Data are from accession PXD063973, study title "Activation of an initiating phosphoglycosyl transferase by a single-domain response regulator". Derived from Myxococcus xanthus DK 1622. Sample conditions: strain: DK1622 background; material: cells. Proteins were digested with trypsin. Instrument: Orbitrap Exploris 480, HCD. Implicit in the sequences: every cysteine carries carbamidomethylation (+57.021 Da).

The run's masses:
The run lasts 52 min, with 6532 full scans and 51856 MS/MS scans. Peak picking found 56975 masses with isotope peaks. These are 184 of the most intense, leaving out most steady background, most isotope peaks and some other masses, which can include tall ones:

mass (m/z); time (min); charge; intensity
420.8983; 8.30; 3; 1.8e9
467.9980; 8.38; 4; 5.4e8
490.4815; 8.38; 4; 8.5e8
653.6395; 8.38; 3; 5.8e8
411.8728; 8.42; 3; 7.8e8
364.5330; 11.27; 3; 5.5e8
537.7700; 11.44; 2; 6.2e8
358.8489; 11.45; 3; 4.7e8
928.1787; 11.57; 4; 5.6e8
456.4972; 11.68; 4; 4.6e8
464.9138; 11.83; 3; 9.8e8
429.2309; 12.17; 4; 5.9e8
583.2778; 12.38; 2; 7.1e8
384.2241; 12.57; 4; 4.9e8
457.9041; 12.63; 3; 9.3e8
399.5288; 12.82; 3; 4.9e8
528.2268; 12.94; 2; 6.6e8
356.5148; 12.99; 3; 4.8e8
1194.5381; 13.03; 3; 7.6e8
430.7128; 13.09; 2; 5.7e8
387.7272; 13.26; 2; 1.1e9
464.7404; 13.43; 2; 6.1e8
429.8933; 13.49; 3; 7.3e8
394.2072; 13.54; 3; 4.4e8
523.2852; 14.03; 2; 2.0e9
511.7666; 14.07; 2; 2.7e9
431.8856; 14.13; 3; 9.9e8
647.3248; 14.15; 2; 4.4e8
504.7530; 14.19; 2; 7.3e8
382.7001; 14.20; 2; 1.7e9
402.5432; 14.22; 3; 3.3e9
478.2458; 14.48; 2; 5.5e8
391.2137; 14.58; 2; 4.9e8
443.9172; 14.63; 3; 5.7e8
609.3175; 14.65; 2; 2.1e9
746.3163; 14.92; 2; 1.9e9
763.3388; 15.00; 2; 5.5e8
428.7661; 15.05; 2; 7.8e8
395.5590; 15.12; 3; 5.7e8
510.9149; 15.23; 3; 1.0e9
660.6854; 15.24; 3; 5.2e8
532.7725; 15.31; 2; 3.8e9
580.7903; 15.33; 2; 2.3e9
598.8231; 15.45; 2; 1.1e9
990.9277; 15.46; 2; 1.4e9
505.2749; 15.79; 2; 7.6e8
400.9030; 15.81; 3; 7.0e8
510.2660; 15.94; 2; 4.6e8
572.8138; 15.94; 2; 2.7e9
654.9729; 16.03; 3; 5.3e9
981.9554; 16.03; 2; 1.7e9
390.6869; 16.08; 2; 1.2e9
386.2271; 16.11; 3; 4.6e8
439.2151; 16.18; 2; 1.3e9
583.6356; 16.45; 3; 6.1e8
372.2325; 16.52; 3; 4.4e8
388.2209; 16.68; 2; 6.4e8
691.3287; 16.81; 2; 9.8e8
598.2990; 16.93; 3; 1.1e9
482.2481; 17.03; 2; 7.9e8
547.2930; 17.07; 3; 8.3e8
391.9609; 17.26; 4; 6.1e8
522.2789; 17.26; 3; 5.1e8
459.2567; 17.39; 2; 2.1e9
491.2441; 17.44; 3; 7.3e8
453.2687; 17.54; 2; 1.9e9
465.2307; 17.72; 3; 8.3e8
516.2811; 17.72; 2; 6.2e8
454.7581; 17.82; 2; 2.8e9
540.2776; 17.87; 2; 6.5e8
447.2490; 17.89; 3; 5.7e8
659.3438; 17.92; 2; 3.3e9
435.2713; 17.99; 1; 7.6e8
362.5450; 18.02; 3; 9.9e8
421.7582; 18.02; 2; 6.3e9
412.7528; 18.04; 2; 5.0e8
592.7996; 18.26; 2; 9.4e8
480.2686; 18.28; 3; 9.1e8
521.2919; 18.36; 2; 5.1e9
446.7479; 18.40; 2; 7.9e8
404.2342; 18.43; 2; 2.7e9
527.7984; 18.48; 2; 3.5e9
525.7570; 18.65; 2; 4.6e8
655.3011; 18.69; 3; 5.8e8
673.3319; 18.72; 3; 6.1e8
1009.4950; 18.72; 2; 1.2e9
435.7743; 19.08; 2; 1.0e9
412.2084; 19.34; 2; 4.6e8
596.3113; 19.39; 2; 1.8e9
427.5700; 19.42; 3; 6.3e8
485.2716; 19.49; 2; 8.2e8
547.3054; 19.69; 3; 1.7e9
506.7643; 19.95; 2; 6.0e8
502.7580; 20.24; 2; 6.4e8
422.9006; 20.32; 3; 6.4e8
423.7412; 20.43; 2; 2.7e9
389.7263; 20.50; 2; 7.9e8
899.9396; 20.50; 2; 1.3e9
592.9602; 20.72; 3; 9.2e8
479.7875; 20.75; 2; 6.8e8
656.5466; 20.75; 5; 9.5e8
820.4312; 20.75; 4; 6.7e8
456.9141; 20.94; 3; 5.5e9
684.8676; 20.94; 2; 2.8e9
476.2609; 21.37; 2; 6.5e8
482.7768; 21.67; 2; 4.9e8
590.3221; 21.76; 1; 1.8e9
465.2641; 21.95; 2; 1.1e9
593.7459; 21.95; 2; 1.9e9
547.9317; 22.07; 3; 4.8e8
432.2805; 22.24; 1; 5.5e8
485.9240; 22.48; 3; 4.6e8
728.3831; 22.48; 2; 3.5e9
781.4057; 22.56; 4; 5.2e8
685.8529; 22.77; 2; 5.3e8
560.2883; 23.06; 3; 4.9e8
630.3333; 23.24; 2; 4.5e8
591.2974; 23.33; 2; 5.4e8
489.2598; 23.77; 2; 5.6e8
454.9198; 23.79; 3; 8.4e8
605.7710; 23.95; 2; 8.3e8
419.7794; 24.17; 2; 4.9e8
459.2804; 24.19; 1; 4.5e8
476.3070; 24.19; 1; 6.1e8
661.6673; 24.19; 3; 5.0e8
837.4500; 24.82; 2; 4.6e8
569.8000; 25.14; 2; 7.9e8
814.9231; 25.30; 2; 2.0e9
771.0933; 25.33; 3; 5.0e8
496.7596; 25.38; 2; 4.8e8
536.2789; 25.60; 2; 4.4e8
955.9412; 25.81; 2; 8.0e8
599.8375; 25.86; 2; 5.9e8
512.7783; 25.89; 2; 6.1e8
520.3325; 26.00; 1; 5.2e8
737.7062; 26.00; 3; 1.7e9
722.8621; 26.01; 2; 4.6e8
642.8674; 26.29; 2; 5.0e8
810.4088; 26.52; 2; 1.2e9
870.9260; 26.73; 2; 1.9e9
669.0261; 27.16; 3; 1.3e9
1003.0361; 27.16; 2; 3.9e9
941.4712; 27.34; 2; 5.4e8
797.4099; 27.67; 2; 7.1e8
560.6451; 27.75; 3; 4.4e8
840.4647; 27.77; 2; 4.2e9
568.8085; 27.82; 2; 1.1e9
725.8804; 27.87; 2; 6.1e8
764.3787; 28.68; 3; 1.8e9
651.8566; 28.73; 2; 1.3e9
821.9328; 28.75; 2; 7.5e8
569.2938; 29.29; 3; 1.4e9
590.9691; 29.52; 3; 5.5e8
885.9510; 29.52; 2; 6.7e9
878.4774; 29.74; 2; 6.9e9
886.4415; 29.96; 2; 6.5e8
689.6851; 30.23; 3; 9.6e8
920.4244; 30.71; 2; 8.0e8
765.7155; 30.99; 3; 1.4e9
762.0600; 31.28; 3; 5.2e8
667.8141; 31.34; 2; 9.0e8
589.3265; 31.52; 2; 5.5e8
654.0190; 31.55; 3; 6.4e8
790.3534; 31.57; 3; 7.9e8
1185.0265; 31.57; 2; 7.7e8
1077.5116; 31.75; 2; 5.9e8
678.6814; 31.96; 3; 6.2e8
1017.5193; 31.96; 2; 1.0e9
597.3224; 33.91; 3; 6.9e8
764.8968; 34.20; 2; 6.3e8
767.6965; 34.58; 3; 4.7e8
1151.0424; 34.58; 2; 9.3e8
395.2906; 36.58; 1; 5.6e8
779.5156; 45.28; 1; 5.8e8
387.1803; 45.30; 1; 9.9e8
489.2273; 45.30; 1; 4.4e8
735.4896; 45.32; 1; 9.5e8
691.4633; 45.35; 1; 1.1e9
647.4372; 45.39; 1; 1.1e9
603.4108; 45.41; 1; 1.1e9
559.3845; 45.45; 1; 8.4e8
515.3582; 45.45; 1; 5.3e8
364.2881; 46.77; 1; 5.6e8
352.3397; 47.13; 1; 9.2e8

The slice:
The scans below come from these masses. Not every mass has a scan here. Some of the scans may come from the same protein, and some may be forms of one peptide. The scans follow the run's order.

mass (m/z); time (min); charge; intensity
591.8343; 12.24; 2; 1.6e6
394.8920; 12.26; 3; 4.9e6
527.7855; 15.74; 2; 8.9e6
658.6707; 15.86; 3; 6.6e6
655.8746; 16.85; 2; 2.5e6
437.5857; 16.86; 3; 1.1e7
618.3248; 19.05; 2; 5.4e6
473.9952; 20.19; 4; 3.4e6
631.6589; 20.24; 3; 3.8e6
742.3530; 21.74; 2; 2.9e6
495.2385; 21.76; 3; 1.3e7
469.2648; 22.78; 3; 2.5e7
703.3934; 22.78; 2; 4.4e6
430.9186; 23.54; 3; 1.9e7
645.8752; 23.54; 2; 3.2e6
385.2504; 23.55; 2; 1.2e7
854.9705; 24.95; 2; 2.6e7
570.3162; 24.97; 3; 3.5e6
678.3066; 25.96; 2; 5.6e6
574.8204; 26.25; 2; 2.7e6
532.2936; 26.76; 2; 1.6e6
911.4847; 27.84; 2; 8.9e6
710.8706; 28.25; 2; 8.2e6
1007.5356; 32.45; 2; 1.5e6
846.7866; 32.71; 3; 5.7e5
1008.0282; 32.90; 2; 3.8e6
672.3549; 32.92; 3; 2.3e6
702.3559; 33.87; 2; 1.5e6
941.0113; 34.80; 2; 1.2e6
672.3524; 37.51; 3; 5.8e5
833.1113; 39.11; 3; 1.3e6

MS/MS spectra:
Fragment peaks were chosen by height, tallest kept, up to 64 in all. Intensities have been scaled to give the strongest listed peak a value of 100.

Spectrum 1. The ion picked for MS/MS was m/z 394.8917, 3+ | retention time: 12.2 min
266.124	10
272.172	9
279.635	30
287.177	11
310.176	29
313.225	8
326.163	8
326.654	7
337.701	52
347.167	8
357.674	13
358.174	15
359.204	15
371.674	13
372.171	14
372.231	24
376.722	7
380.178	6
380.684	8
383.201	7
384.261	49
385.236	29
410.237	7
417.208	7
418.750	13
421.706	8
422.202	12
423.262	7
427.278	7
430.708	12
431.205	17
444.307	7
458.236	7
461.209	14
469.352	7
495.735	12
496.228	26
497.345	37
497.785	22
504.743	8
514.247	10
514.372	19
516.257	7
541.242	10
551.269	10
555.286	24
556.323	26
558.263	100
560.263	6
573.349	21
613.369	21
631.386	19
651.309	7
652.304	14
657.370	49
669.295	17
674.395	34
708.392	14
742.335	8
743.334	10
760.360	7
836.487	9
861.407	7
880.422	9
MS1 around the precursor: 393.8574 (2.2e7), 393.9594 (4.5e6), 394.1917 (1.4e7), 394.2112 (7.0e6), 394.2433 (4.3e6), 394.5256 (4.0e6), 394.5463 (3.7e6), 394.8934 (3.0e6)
Call: KALALQPNDGR
Estimated probability: 99%
Next best: none found
Source protein: TPR domain protein (MXAN_1948, Q1DAY7)
Labelled peaks: {"y5++": 279.635, "b3": 313.225, "y3": 347.167, "b4": 384.261, "b8-NH3++": 410.237, "b8++": 418.750, "y4": 461.209, "a5": 469.352, "b5": 497.345, "y5-NH3": 541.242, "y5": 558.263, "y6-NH3": 669.295, "b8": 836.487}

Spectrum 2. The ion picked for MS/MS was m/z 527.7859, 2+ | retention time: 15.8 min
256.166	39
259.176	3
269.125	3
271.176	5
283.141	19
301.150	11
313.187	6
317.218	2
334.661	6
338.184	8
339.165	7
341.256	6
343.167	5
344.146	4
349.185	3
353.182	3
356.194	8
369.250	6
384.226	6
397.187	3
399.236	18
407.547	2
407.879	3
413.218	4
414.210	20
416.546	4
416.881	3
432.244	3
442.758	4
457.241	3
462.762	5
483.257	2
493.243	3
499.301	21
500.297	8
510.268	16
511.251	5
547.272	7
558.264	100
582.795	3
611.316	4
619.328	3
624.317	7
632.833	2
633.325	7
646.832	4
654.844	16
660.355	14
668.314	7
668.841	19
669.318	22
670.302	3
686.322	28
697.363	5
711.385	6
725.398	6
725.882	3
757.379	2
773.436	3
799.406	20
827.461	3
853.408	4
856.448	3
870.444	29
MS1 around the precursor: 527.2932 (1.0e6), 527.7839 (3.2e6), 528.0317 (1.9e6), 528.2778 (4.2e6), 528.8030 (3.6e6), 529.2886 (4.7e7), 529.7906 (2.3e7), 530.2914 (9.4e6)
Relative to scan 1, the neutral mass is about 128.10 Da lighter. The peaks in common include that scan's y5. Shifted by that mass: scan 1's b4 to 256.166 (b3 here), b5 to 369.250 (b4 here).
Call: ALALQPNDGR
Estimated probability: 90%
Next best: none found
Source protein: TPR domain protein (MXAN_1948, Q1DAY7)
Labelled peaks: {"b3": 256.166, "internal-ALQ": 313.187, "y6-H2O++": 334.661, "a4": 341.256, "b4": 369.250, "y9-H2O++": 483.257, "y5": 558.264, "y6-H2O": 668.314, "y6": 686.322, "y7": 799.406, "y8": 870.444}

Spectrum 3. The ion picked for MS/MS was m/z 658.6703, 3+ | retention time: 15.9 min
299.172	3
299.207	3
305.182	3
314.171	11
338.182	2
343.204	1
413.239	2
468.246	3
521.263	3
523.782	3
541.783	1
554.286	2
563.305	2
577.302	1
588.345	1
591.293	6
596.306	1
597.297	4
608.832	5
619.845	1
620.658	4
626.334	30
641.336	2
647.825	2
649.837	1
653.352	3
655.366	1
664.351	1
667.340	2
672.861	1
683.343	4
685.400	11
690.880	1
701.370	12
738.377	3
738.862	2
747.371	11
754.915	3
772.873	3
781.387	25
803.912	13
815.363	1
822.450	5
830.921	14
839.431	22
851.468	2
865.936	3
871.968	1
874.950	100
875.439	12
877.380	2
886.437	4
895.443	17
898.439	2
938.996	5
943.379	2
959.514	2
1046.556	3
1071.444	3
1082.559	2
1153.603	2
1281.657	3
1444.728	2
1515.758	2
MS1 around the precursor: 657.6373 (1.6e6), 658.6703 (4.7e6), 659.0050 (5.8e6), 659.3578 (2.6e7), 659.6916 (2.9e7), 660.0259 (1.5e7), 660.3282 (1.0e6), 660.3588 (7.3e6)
Call: AIEVCGQGISHHPASVVGR
Estimated probability: 99%
Next best: none found
Source protein: TPR domain protein (MXAN_1948, Q1DAY7)
Labelled peaks: {"internal-QGI": 299.172, "b3": 314.171, "internal-ISH": 338.182, "y7++": 343.204, "b4": 413.239, "y10++": 523.782, "y16+++": 554.286, "y6": 588.345, "y17+++": 597.297, "y12++": 608.832, "y13-NH3++": 664.351, "y13++": 672.861, "y7": 685.400, "y14++": 701.370, "b15++": 772.873, "y15++": 781.387, "y16++": 830.921, "y17-H2O++": 886.437, "y17++": 895.443, "y9": 959.514, "y10": 1046.556}
Likely also present: VKAAIQAGRDDLAAQYASK, 3+, precursor 659.36. Ions: b3 299.207, y3 305.182, y4 468.246, y5 596.306, y6 667.340, y7 738.377, y8 851.468

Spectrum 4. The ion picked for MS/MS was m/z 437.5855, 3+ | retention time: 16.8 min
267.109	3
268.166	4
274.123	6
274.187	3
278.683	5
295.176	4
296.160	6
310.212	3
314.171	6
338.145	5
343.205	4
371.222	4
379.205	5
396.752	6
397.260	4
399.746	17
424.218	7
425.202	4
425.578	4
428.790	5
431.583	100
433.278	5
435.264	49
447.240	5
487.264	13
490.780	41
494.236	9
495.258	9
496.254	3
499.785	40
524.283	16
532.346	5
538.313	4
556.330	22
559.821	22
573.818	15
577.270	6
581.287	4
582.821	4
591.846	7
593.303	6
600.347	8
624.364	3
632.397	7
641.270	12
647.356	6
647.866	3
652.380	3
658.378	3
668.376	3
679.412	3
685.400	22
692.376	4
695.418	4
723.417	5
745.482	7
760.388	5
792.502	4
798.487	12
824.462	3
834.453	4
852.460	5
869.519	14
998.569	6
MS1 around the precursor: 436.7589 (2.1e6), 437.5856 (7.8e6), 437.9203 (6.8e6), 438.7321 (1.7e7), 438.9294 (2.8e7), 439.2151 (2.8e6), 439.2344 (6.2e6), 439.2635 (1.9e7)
Call: QALEALERPGVK
Estimated probability: 99%
Next best: none found
Source protein: TPR domain protein (MXAN_1948, Q1DAY7)
Labelled peaks: {"y5++": 278.683, "b3-H2O": 295.176, "b3-NH3": 296.160, "internal-ALE": 314.171, "y6++": 343.205, "y10+++": 371.222, "y7++": 399.746, "b4-H2O": 424.218, "b4-NH3": 425.202, "prec-H2O+++": 431.583, "y8++": 435.264, "y9-H2O++": 490.780, "b5-H2O": 495.258, "y9++": 499.785, "b10-H2O++": 524.283, "y10++": 556.330, "b11-H2O++": 573.818, "b11++": 582.821, "y11++": 591.846, "y6-NH3": 668.376, "y6": 685.400, "y7": 798.487, "y8": 869.519, "y9": 998.569}

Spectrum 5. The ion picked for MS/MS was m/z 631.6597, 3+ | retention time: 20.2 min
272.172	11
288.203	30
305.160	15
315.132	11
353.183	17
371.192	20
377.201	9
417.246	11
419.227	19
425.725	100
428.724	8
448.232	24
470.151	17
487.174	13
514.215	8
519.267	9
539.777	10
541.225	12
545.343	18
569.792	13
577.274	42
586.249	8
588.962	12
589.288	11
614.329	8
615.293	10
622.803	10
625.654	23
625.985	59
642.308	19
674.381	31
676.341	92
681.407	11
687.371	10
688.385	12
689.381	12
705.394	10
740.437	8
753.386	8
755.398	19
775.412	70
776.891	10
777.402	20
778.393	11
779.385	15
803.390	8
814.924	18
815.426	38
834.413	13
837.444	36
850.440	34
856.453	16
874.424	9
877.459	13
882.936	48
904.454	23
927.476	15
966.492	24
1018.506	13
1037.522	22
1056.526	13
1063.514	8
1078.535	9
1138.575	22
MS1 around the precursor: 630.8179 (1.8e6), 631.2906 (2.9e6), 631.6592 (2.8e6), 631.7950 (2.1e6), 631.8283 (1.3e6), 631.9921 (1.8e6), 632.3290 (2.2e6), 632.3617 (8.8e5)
Call: KPDTEALTAEYEKELR
Estimated probability: 99%
Next best: none found
Source protein: TPR domain protein (MXAN_1948, Q1DAY7)
Labelled peaks: {"y2": 288.203, "y3": 417.246, "y6++": 419.227, "b8++": 428.724, "internal-PDTEA": 514.215, "y8++": 519.267, "y4": 545.343, "y9++": 569.792, "y15+++": 588.962, "prec-H2O+++": 625.654, "prec-NH3+++": 625.985, "b6": 642.308, "y5": 674.381, "b7": 755.398, "y13++": 776.891, "b14++": 803.390, "y14++": 834.413, "y6": 837.444, "b8": 856.453, "y15-NH3++": 874.424, "y15++": 882.936, "b9": 927.476, "y7": 966.492, "y8": 1037.522, "b10": 1056.526, "y9": 1138.575}

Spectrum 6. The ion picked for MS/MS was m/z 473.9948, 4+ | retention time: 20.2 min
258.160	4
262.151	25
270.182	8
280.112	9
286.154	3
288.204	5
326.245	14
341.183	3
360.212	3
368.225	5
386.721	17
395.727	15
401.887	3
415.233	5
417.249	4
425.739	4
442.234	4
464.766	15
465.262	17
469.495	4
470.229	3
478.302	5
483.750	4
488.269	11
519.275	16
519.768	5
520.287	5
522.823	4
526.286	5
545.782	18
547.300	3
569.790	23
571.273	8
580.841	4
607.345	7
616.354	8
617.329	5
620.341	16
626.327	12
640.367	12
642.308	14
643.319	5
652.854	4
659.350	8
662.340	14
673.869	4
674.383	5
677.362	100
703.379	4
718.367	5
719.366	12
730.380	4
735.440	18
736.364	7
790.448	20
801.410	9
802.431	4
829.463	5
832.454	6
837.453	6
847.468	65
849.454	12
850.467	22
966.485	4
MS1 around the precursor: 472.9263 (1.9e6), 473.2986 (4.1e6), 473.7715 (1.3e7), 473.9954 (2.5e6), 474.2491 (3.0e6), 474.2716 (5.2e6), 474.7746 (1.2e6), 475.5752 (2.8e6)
The same neutral mass as scan 5, at another charge and at about the same time. Recurring here: scan 5's b6, y2, y3, y5, y6, y7, y8++ and y9++.
Call: KPDTEALTAEYEKELR
Estimated probability: 99%
Next best: none found
Source protein: TPR domain protein (MXAN_1948, Q1DAY7)
Labelled peaks: {"y2": 288.204, "b3": 341.183, "y3": 417.249, "b4": 442.234, "prec-H2O++++": 469.495, "y7++": 483.750, "y8++": 519.275, "b10-H2O++": 519.768, "y9++": 569.790, "b5": 571.273, "y10-H2O++": 617.329, "y10++": 626.327, "b6": 642.308, "y11-H2O++": 652.854, "y5": 674.383, "y6": 837.453, "y7": 966.485}
Likely also present: VGIGTFQPK, 2+, precursor 473.77. Ions: b3 270.182, y5 620.341, y6 677.362, b7 703.379, y7 790.448, y8 847.468

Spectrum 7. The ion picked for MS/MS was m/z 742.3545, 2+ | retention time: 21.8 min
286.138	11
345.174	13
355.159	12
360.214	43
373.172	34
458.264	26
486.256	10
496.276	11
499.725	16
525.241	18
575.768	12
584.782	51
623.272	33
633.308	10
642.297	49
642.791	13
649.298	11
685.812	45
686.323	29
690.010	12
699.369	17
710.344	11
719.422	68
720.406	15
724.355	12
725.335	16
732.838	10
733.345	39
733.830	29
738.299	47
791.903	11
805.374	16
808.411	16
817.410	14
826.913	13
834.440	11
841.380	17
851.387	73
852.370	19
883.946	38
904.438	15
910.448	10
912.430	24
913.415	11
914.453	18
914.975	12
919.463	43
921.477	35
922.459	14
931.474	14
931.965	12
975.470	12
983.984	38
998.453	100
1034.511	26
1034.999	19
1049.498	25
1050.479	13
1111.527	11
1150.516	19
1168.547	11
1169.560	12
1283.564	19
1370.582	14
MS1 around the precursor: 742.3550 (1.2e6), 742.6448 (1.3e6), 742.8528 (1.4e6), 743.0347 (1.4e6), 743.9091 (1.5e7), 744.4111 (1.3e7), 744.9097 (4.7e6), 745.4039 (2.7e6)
Call: LSDGLFLDCCRK
Estimated probability: 99%
Next best: none found
Source protein: Isocitrate dehydrogenase, NAD-dependent (MXAN_6337, Q1CYR1)
Labelled peaks: {"internal-DGL": 286.138, "a4": 345.174, "b4-H2O": 355.159, "b4": 373.172, "b5": 486.256, "y7++": 499.725, "y9-H2O++": 575.768, "y9++": 584.782, "y4": 623.272, "y10++": 642.297, "y11++": 685.812, "prec-H2O++": 733.345, "prec-NH3++": 733.830, "y5": 738.299, "y6": 851.387, "y7": 998.453, "y8": 1111.527, "y9": 1168.547, "y9 isotope": 1169.560, "y10": 1283.564}

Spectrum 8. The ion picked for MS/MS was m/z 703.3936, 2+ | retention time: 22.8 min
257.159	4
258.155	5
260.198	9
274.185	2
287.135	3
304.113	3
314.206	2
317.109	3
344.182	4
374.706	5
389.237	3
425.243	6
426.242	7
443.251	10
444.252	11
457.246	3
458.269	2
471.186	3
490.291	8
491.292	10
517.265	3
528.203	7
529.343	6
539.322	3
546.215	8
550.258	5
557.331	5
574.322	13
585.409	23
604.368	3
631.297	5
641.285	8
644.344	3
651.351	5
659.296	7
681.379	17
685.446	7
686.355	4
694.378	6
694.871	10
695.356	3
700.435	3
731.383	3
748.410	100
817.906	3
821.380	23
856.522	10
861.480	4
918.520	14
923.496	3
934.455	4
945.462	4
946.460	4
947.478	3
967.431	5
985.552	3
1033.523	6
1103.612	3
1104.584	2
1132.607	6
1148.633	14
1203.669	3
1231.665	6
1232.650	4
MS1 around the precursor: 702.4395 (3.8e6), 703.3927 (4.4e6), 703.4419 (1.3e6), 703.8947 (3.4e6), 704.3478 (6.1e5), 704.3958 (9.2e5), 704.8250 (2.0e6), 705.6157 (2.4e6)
Call: TRYEGVDLVVVR
Estimated probability: 99%
Next best: none found
Source protein: Isocitrate dehydrogenase, NAD-dependent (MXAN_6337, Q1CYR1)
Labelled peaks: {"y2-NH3": 257.159, "b2": 258.155, "y2": 274.185, "b9++": 517.265, "b4": 550.258, "y5": 585.409, "y11-NH3++": 644.344, "prec-H2O++": 694.378, "prec-NH3++": 694.871, "y6": 700.435, "b7": 821.380, "y8": 856.522, "b8": 934.455, "y9": 985.552, "b9": 1033.523, "b10": 1132.607, "y10": 1148.633, "a11": 1203.669, "b11": 1231.665}

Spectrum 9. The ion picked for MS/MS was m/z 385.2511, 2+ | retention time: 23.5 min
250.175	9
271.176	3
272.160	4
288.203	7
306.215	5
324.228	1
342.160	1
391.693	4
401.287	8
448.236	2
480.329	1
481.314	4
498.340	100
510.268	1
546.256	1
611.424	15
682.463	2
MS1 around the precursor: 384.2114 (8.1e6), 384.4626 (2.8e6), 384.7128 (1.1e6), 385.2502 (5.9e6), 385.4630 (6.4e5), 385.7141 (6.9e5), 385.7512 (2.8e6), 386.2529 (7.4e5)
Call: SALPILR
Estimated probability: 99%
Next best: none found
Source protein: TPR domain protein (MXAN_1948, Q1DAY7)
Labelled peaks: {"y2-NH3": 271.176, "b3": 272.160, "y2": 288.203, "y5++": 306.215, "internal-LPI": 324.228, "y3": 401.287, "y4-H2O": 480.329, "y4-NH3": 481.314, "y4": 498.340, "y5": 611.424, "y6": 682.463}

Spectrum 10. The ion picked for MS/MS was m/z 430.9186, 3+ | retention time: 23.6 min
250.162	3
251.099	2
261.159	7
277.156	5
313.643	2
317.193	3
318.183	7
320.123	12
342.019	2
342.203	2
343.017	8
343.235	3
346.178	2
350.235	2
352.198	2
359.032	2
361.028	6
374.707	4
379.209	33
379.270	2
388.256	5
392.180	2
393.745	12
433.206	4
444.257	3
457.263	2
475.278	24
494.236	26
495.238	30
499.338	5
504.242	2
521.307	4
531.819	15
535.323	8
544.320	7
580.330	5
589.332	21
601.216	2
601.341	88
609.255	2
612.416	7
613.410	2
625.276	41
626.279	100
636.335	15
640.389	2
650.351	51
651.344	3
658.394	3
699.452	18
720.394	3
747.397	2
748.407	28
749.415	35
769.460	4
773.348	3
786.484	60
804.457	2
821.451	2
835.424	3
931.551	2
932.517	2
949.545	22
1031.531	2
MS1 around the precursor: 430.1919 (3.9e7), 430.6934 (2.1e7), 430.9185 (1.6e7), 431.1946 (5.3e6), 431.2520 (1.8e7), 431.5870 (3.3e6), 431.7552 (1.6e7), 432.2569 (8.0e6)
Call: LDLYSSLRPVK
Estimated probability: 99%
Next best: none found
Source protein: Isocitrate dehydrogenase, NAD-dependent (MXAN_6337, Q1CYR1)
Labelled peaks: {"b3": 342.203, "y3": 343.235, "internal-DLY": 392.180, "y7++": 393.745, "internal-SSLR": 444.257, "y8++": 475.278, "y4": 499.338, "y9++": 531.819, "y10-H2O++": 580.330, "y10++": 589.332, "y5": 612.416, "y6": 699.452, "y7-NH3": 769.460, "y7": 786.484, "y8-NH3": 932.517, "y8": 949.545}

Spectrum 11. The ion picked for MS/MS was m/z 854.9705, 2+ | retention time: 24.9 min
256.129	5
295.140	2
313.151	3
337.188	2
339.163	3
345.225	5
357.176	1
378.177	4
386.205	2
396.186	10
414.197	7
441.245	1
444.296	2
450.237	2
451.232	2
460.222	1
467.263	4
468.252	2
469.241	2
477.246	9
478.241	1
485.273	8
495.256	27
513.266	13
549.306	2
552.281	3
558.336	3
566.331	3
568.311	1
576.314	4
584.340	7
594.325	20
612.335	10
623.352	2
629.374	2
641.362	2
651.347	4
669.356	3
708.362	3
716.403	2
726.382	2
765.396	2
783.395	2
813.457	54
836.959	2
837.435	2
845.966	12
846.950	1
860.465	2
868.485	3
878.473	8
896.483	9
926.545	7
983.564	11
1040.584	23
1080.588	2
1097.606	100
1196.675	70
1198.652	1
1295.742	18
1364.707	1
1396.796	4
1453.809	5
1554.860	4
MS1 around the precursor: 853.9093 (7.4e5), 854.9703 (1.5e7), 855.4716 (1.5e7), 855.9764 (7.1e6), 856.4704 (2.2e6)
Call: GPTGTVVGGGLPSANVGLR
Estimated probability: 99%
Next best: none found
Source protein: Isocitrate dehydrogenase, NAD-dependent (MXAN_6337, Q1CYR1)
Labelled peaks: {"b3": 256.129, "b4-H2O": 295.140, "b4": 313.151, "y3": 345.225, "internal-PTGT": 357.176, "a5": 386.205, "b5-H2O": 396.186, "b5": 414.197, "y4": 444.296, "internal-PSANV": 469.241, "a6": 485.273, "b6-H2O": 495.256, "b6": 513.266, "y12++": 549.306, "y5": 558.336, "a7": 584.340, "b7-H2O": 594.325, "b7": 612.335, "y6": 629.374, "a8": 641.362, "b8-H2O": 651.347, "b8": 669.356, "b9-H2O": 708.362, "y7": 716.403, "b9": 726.382, "b10-H2O": 765.396, "b10": 783.395, "y8": 813.457, "prec-H2O++": 845.966, "a11": 868.485, "b11-H2O": 878.473, "b11": 896.483, "y9": 926.545, "y10": 983.564, "y11": 1040.584, "y12": 1097.606, "y13": 1196.675, "y14": 1295.742, "b16": 1364.707, "y15": 1396.796, "y16": 1453.809, "y17": 1554.860}

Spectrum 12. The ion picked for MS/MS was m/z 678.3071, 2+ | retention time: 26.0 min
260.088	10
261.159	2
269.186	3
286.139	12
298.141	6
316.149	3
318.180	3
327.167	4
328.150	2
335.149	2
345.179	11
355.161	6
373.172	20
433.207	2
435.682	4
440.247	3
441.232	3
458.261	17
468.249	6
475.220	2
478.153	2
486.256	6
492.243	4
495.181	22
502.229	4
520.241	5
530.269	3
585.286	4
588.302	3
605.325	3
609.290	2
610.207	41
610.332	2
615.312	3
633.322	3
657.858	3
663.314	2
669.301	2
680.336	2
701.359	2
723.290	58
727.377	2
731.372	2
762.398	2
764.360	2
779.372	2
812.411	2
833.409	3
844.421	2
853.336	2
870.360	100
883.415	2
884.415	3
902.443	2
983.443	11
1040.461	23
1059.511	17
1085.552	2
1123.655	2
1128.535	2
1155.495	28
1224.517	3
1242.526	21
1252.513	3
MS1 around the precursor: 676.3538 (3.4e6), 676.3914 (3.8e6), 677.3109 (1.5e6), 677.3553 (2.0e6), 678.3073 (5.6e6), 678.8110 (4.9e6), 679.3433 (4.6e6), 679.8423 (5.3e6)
Against scan 7, the neutral mass is about 128.09 Da lighter. The peaks in common include scan 7's b4 and b5. Moved by the same mass, divided by the ion's charge: that scan's y4 to 495.181 (y3 here), y5 to 610.207 (y4 here), y6 to 723.290 (y5 here), y7 to 870.360 (y6 here), y7++ to 435.682 (y6++ here).
Call: LSDGLFLDCCR
Estimated probability: 99%
Next best: none found
Source protein: Isocitrate dehydrogenase, NAD-dependent (MXAN_6337, Q1CYR1)
Labelled peaks: {"internal-SDG": 260.088, "internal-LF": 261.159, "internal-DGL": 286.139, "b3-H2O": 298.141, "b3": 316.149, "internal-GLF": 318.180, "y2": 335.149, "a4": 345.179, "b4-H2O": 355.161, "b4": 373.172, "internal-DGLF": 433.207, "y6++": 435.682, "a5": 458.261, "b5-H2O": 468.249, "y3-NH3": 478.153, "b5": 486.256, "y3": 495.181, "a6": 605.325, "y4": 610.207, "b6-H2O": 615.312, "b6": 633.322, "prec-H2O++": 669.301, "y5": 723.290, "y6-NH3": 853.336, "y6": 870.360, "y7": 983.443, "y8": 1040.461, "y9": 1155.495, "y10-H2O": 1224.517, "y10": 1242.526}

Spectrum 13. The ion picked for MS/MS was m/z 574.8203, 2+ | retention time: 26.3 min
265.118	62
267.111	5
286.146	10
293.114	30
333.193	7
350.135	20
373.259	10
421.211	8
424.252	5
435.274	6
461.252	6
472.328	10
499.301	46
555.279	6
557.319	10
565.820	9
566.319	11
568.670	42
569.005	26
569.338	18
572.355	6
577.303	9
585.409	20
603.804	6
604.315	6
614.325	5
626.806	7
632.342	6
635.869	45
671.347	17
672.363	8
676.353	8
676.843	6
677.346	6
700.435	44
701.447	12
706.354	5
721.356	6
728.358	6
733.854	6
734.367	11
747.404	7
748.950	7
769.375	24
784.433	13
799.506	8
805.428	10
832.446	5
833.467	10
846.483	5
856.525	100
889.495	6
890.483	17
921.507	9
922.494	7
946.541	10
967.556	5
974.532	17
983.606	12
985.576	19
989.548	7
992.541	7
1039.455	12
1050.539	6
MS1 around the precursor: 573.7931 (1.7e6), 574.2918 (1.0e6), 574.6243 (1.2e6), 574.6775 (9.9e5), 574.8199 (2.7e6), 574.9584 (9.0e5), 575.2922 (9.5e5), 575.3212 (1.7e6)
Relative to scan 8, this peptide measures about 257.15 Da lighter. Shared peaks include scan 8's y5, y6 and y8. Shifted by that mass: that scan's b4 to 293.114 (b2 here), b11 to 974.532 (b9 here).
Call: YEGVDLVVVR
Estimated probability: 99%
Next best: none found
Source protein: Isocitrate dehydrogenase, NAD-dependent (MXAN_6337, Q1CYR1)
Labelled peaks: {"a2": 265.118, "b2": 293.114, "b3": 350.135, "y3": 373.259, "y4": 472.328, "prec-H2O++": 565.820, "prec-H2O++ isotope": 566.319, "y5": 585.409, "y6": 700.435, "y7": 799.506, "y8": 856.525, "y9-H2O": 967.556, "b9": 974.532, "y9": 985.576}

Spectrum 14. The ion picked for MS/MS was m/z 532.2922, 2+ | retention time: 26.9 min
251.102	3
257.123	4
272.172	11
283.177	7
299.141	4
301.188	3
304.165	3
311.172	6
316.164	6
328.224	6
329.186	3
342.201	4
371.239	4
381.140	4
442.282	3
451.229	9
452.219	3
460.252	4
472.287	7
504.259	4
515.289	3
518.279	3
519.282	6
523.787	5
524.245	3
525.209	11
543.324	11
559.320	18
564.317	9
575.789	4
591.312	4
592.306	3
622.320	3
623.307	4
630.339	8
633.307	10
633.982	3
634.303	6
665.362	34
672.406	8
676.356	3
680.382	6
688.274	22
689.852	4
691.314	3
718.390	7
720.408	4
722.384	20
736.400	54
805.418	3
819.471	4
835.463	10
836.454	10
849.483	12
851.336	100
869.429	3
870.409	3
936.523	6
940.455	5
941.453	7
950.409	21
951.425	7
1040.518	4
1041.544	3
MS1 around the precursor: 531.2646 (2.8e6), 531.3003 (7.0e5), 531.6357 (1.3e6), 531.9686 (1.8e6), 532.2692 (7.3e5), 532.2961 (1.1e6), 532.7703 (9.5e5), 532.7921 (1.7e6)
Relative to scan 10, the neutral mass is about 227.16 Da lighter. The peaks in common include scan 10's b3. Moved by the same mass: that scan's y4 to 272.172 (y2 here), y6 to 472.287 (y4 here), y7 to 559.320 (y5 here), y8 to 722.384 (y6 here).
Call: LDLYSSLRP
Estimated probability: 85%
Next best: other 15%
Source protein: Isocitrate dehydrogenase, NAD-dependent (MXAN_6337, Q1CYR1)
Labelled peaks: {"y2": 272.172, "b3": 342.201, "y4": 472.287, "y5": 559.320, "y6": 722.384, "y7": 835.463}

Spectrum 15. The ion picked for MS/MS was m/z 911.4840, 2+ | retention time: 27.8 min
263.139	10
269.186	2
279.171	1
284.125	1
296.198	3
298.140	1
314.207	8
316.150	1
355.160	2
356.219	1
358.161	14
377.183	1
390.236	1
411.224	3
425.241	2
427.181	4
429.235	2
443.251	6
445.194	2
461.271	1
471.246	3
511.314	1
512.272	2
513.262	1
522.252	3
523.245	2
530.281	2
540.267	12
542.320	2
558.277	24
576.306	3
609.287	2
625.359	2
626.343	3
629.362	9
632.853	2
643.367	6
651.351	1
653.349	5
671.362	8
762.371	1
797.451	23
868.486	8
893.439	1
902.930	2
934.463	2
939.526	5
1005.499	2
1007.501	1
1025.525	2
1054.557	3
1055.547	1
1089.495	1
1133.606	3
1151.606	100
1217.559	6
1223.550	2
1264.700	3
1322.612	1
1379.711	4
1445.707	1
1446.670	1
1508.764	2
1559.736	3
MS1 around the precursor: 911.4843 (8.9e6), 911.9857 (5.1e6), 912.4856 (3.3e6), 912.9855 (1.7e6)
Call: SLLEDIPDAAPAPAATAAK
Estimated probability: 99%
Next best: none found
Source protein: TPR domain protein (MXAN_1948, Q1DAY7)
Labelled peaks: {"internal-PDA": 284.125, "b3-H2O": 296.198, "b3": 314.207, "internal-PDAA": 355.160, "internal-LLE": 356.219, "internal-LED": 358.161, "y4": 390.236, "b4-H2O": 425.241, "b4": 443.251, "y5": 461.271, "internal-LLED": 471.246, "a5": 530.281, "b5-H2O": 540.267, "b5": 558.277, "y13++": 576.306, "y7": 629.362, "y14++": 632.853, "a6": 643.367, "b6-H2O": 653.349, "b6": 671.362, "y9": 797.451, "y10": 868.486, "y11": 939.526, "b10-H2O": 1007.501, "b10": 1025.525, "y12": 1054.557, "y13-H2O": 1133.606, "y13": 1151.606, "y14": 1264.700, "y15": 1379.711, "y16": 1508.764}

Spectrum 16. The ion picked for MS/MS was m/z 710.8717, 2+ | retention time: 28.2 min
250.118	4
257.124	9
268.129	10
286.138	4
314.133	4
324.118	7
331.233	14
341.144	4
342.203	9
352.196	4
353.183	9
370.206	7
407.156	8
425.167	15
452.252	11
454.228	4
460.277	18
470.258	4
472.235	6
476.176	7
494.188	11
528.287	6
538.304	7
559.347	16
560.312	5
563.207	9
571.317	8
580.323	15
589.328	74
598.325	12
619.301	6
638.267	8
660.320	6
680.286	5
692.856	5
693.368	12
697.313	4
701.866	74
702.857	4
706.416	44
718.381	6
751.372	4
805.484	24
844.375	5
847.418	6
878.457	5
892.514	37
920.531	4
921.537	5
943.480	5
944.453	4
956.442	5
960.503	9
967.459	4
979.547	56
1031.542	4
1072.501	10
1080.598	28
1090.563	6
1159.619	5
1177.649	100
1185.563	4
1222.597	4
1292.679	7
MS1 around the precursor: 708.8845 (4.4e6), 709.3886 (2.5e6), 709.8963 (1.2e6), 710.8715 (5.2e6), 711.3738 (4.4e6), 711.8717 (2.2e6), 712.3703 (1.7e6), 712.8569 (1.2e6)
Call: QDPTSSVFVELAK
Estimated probability: 99%
Next best: none found
Source protein: TPR domain protein (MXAN_1948, Q1DAY7)
Labelled peaks: {"internal-PTS-H2O": 268.129, "internal-PTS": 286.138, "internal-DPT": 314.133, "b3-NH3": 324.118, "y3": 331.233, "b3": 341.144, "internal-VEL": 342.203, "b4-NH3": 425.167, "y4": 460.277, "y5": 559.347, "y11-H2O++": 580.323, "y11++": 589.328, "b7-H2O": 697.313, "prec-H2O++": 701.866, "y6": 706.416, "y7": 805.484, "y8": 892.514, "y9": 979.547, "b10-H2O": 1072.501, "y10": 1080.598, "y11": 1177.649, "y12": 1292.679}

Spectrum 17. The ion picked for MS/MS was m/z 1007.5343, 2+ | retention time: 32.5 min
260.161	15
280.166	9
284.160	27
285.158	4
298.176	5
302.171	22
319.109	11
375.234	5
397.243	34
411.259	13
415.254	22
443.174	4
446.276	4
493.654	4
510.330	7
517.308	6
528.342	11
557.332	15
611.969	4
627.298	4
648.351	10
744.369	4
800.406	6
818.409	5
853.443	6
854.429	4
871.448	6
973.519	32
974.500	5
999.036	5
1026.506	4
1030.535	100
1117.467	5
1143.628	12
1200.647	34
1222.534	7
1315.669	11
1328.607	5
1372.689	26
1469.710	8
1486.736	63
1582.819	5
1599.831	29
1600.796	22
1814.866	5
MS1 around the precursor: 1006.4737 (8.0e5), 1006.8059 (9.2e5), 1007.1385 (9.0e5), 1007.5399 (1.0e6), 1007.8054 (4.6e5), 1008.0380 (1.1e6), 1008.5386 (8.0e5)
Call: TVTIINGDGIGPEVMAATVR
Estimated probability: 99%
Next best: none found
Source protein: Isocitrate dehydrogenase, NAD-dependent (MXAN_6337, Q1CYR1)
Labelled peaks: {"b3-H2O": 284.160, "internal-ING": 285.158, "b3": 302.171, "y3": 375.234, "b4-H2O": 397.243, "b4": 415.254, "y4": 446.276, "b5-H2O": 510.330, "y5": 517.308, "b5": 528.342, "y6": 648.351, "y16++": 800.406, "b9-H2O": 853.443, "b9-NH3": 854.429, "b9": 871.448, "y9": 973.519, "prec-NH3++": 999.036, "y10": 1030.535, "y11": 1143.628, "y12": 1200.647, "y13": 1315.669, "y14": 1372.689, "y15-NH3": 1469.710, "y15": 1486.736, "y16-NH3": 1582.819, "y16": 1599.831}

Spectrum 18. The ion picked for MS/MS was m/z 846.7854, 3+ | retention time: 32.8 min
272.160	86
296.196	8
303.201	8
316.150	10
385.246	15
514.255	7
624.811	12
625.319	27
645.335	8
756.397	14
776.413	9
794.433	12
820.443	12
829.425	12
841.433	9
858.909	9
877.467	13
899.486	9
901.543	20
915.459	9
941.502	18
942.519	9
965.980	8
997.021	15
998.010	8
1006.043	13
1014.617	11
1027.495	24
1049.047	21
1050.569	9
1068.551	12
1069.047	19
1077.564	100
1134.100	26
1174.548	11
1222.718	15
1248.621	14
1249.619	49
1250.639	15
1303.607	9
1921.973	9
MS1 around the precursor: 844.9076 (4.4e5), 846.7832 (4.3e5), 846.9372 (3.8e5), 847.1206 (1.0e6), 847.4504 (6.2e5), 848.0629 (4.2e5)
Call: SALLGSQQDSTEVHALAGSLLLEAK
Estimated probability: 90%
Next best: none found
Source protein: TPR domain protein (MXAN_1948, Q1DAY7)
Labelled peaks: {"b3": 272.160, "b4": 385.246, "y17++": 877.467, "y9": 901.543, "y18++": 941.502, "y19-NH3++": 997.021, "y10": 1014.617, "y20++": 1049.047, "y21-H2O++": 1068.551, "y21-NH3++": 1069.047, "y21++": 1077.564, "y22++": 1134.100, "y12": 1222.718}

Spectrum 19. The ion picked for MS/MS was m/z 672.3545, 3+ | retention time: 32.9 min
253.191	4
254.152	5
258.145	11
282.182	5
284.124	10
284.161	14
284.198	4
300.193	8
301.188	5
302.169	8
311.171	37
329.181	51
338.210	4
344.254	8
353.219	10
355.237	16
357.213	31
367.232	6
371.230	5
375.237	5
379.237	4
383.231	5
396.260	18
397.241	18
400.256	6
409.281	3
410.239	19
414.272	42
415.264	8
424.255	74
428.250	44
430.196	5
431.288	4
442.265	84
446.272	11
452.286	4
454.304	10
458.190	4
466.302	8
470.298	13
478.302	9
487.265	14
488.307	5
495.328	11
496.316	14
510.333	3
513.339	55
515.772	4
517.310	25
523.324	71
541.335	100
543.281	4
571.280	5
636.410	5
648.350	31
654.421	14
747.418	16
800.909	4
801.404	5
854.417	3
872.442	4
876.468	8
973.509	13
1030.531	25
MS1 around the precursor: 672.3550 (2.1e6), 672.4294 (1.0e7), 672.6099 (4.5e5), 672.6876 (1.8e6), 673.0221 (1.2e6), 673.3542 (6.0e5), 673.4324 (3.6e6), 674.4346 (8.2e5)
Compared with scan 17, this peptide measures about 0.99 Da heavier. Shared peaks include that scan's b3, y3, y4, y5, y6, y9 and y10. Shifted by that mass, divided by the ion's charge: that scan's b9 to 872.442, y16++ to 800.909.
Call: TVTIIN[Deamidated]GDGIGPEVMAATVR
Estimated probability: 95%
Next best: none found
Source protein: Isocitrate dehydrogenase, NAD-dependent (MXAN_6337, Q1CYR1)
Labelled peaks: {"b3-H2O": 284.161, "b3": 302.169, "y3": 375.237, "b4-H2O": 397.241, "y4": 446.272, "y9++": 487.265, "b5-H2O": 510.333, "y10++": 515.772, "y5": 517.310, "y6": 648.350, "y7": 747.418, "y16++": 800.909, "y16++ isotope": 801.404, "b9-H2O": 854.417, "b9": 872.442, "y8": 876.468, "y9": 973.509, "y10": 1030.531}

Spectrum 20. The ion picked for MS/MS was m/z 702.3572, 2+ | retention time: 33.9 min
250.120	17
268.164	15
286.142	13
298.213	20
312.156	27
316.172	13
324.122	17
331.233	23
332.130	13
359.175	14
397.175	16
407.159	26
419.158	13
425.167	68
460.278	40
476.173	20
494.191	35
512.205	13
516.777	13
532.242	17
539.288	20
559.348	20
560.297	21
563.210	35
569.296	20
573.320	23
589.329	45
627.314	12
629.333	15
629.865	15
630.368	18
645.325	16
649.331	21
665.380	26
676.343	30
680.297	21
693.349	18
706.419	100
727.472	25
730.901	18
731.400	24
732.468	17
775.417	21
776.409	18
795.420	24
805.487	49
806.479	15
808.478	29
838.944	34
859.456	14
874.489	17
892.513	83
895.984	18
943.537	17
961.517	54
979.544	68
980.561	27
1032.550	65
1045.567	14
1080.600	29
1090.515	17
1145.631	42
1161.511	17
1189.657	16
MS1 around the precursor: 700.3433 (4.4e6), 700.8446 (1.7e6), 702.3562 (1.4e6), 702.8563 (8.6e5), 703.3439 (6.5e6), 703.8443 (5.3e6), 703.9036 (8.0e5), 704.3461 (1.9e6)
Relative to scan 16, the neutral mass is about 17.03 Da lighter. Shared peaks include that scan's y4, y5, y6, y7, y8, y9, y10 and y11++. Moved by the same mass: that scan's b3 to 324.122.
Call: [Gln->pyro-Glu]-QDPTSSVFVELAK
Estimated probability: 99%
Next best: none found
Source protein: TPR domain protein (MXAN_1948, Q1DAY7)
Labelled peaks: {"internal-PTS": 286.142, "b3": 324.122, "y3": 331.233, "a4": 397.175, "b4-H2O": 407.159, "b4": 425.167, "y4": 460.278, "b5-H2O": 494.191, "b5": 512.205, "y5": 559.348, "y11++": 589.329, "b7-H2O": 680.297, "prec-H2O++": 693.349, "y6": 706.419, "y7": 805.487, "y8": 892.513, "y9": 979.544, "y10": 1080.600}

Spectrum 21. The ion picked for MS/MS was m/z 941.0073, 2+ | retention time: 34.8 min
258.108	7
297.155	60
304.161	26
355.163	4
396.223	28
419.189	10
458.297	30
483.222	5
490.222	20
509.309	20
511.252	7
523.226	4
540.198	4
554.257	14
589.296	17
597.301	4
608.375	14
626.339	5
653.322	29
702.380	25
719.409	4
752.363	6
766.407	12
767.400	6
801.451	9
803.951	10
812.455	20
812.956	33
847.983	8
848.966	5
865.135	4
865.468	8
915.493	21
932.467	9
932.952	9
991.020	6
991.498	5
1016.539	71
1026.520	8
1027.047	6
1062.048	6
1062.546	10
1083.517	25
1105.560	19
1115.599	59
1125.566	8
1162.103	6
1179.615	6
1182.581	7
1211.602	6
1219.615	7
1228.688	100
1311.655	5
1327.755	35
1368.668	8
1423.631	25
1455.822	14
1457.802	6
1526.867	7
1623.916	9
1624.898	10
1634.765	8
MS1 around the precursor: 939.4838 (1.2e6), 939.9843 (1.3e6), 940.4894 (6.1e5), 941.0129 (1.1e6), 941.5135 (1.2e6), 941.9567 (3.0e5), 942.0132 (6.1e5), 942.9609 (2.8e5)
Call: DAAPAQVLVTNVLVADER
Estimated probability: 99%
Next best: none found
Source protein: TPR domain protein (MXAN_1948, Q1DAY7)
Labelled peaks: {"b3": 258.108, "internal-PAQ": 297.155, "y2": 304.161, "b4": 355.163, "internal-PAQV": 396.223, "y3": 419.189, "y4": 490.222, "internal-PAQVL": 509.309, "b6": 554.257, "y5": 589.296, "internal-PAQVLV": 608.375, "b7": 653.322, "y6": 702.380, "y13-H2O++": 719.409, "b8": 766.407, "y7": 801.451, "y15-NH3++": 803.951, "y15++": 812.455, "y15++ isotope": 812.956, "y16++": 847.983, "b9": 865.468, "y8": 915.493, "y9": 1016.539, "b11-H2O": 1062.546, "y10": 1115.599, "y11": 1228.688, "y12": 1327.755, "y13": 1455.822, "y14": 1526.867, "y15": 1623.916}

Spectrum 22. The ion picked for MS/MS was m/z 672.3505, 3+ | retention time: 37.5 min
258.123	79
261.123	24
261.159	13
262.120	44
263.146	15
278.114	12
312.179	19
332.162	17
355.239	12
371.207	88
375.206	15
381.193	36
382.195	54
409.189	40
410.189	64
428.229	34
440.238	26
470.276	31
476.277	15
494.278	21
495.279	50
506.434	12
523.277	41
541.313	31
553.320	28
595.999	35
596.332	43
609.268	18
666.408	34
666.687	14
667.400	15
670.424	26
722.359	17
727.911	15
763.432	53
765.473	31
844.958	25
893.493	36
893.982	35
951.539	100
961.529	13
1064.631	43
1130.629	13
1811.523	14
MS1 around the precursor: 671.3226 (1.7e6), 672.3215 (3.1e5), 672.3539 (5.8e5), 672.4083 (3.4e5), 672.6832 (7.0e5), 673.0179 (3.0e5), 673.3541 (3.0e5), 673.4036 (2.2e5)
Call: DNPYAYNLIGEVLLQHR
Estimated probability: 99%
Next best: none found
Source protein: TPR domain protein (MXAN_1948, Q1DAY7)
Labelled peaks: {"y2": 312.179, "internal-PYA": 332.162, "y3": 440.238, "y8++": 476.277, "y4": 553.320, "y15+++": 595.999, "y15+++ isotope": 596.332, "internal-PYAYN": 609.268, "y5": 666.408, "prec-NH3+++": 666.687, "y12++": 727.911, "y13++": 763.432, "y6": 765.473, "y14++": 844.958, "y15++": 893.493, "y8": 951.539, "y9": 1064.631}

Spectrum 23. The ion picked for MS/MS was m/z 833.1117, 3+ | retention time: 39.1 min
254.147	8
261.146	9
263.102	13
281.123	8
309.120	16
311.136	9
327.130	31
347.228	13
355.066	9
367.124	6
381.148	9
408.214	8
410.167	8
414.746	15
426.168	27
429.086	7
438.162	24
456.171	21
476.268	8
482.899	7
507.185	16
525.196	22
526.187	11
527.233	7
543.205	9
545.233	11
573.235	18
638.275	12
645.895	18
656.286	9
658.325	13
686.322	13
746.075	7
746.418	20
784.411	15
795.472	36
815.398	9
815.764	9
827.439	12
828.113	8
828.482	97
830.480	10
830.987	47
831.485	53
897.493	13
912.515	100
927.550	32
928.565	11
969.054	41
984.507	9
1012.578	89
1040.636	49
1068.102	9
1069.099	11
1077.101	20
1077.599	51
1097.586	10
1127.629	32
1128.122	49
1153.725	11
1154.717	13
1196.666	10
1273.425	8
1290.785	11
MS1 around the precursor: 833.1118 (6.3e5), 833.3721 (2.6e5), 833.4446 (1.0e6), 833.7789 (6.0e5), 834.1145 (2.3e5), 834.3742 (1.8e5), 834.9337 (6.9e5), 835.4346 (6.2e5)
Call: ENTESLYAGLEHIIVPGVVESLK
Estimated probability: 99%
Next best: none found
Source protein: Isocitrate dehydrogenase, NAD-dependent (MXAN_6337, Q1CYR1)
Labelled peaks: {"b3-H2O": 327.130, "y3": 347.228, "y8++": 414.746, "b4-H2O": 456.171, "y4": 476.268, "b5-H2O": 543.205, "y12++": 645.895, "b6-H2O": 656.286, "y15++": 795.472, "prec-NH3+++": 827.439, "y8": 828.482, "y16++": 830.987, "y16++ isotope": 831.485, "y17++": 912.515, "y9": 927.550, "y18++": 969.054, "y19++": 1012.578, "y10": 1040.636, "y20-H2O++": 1068.102, "y20++": 1077.101, "y21++": 1127.629, "y21++ isotope": 1128.122, "y11": 1153.725, "y12": 1290.785}

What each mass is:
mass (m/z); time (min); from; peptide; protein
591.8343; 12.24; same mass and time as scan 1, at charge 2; KALALQPNDGR; TPR domain protein (Q1DAY7)
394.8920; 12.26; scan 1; KALALQPNDGR; TPR domain protein (Q1DAY7)
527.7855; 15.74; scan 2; ALALQPNDGR; TPR domain protein (Q1DAY7)
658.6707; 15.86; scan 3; AIEVCGQGISHHPASVVGR; TPR domain protein (Q1DAY7)
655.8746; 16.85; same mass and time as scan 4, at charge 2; QALEALERPGVK; TPR domain protein (Q1DAY7)
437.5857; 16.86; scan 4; QALEALERPGVK; TPR domain protein (Q1DAY7)
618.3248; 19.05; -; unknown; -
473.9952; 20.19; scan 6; KPDTEALTAEYEKELR; TPR domain protein (Q1DAY7)
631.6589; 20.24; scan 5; KPDTEALTAEYEKELR; TPR domain protein (Q1DAY7)
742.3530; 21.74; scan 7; LSDGLFLDCCRK; Isocitrate dehydrogenase, NAD-dependent (Q1CYR1)
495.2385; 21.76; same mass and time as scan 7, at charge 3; LSDGLFLDCCRK; Isocitrate dehydrogenase, NAD-dependent (Q1CYR1)
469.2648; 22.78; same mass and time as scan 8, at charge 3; TRYEGVDLVVVR; Isocitrate dehydrogenase, NAD-dependent (Q1CYR1)
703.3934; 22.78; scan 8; TRYEGVDLVVVR; Isocitrate dehydrogenase, NAD-dependent (Q1CYR1)
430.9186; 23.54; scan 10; LDLYSSLRPVK; Isocitrate dehydrogenase, NAD-dependent (Q1CYR1)
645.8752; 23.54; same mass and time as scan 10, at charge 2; LDLYSSLRPVK; Isocitrate dehydrogenase, NAD-dependent (Q1CYR1)
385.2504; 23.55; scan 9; SALPILR; TPR domain protein (Q1DAY7)
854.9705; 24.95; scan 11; GPTGTVVGGGLPSANVGLR; Isocitrate dehydrogenase, NAD-dependent (Q1CYR1)
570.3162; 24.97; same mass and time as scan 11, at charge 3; GPTGTVVGGGLPSANVGLR; Isocitrate dehydrogenase, NAD-dependent (Q1CYR1)
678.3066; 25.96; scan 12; LSDGLFLDCCR; Isocitrate dehydrogenase, NAD-dependent (Q1CYR1)
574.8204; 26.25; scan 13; YEGVDLVVVR; Isocitrate dehydrogenase, NAD-dependent (Q1CYR1)
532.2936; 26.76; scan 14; LDLYSSLRP; Isocitrate dehydrogenase, NAD-dependent (Q1CYR1)
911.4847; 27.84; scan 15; SLLEDIPDAAPAPAATAAK; TPR domain protein (Q1DAY7)
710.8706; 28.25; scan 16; QDPTSSVFVELAK; TPR domain protein (Q1DAY7)
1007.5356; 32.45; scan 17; TVTIINGDGIGPEVMAATVR; Isocitrate dehydrogenase, NAD-dependent (Q1CYR1)
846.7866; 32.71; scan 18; SALLGSQQDSTEVHALAGSLLLEAK; TPR domain protein (Q1DAY7)
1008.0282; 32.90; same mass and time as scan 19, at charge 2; TVTIIN[Deamidated]GDGIGPEVMAATVR; Isocitrate dehydrogenase, NAD-dependent (Q1CYR1)
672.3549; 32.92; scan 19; TVTIIN[Deamidated]GDGIGPEVMAATVR; Isocitrate dehydrogenase, NAD-dependent (Q1CYR1)
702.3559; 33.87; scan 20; [Gln->pyro-Glu]-QDPTSSVFVELAK; TPR domain protein (Q1DAY7)
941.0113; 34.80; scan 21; DAAPAQVLVTNVLVADER; TPR domain protein (Q1DAY7)
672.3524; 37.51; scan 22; DNPYAYNLIGEVLLQHR; TPR domain protein (Q1DAY7)
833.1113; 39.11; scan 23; ENTESLYAGLEHIIVPGVVESLK; Isocitrate dehydrogenase, NAD-dependent (Q1CYR1)

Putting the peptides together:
- Scans 1, 2, 3, 4, 5, 6, 9, 15, 16, 18, 20, 21 and 22: 11 peptides of TPR domain protein (MXAN_1948, Q1DAY7). These scans cover residues 201-213, 224-242, 271-287, 291-308, 598-616, 621-636, 748-777 and 784-808 of its 1426 residues.
- Scans 7, 8, 10, 11, 12, 13, 14, 17, 19 and 23: 9 peptides of Isocitrate dehydrogenase, NAD-dependent (MXAN_6337, Q1CYR1). These scans cover residues 6-25, 70-88, 91-101, 108-142 and 179-190 of its 334 residues.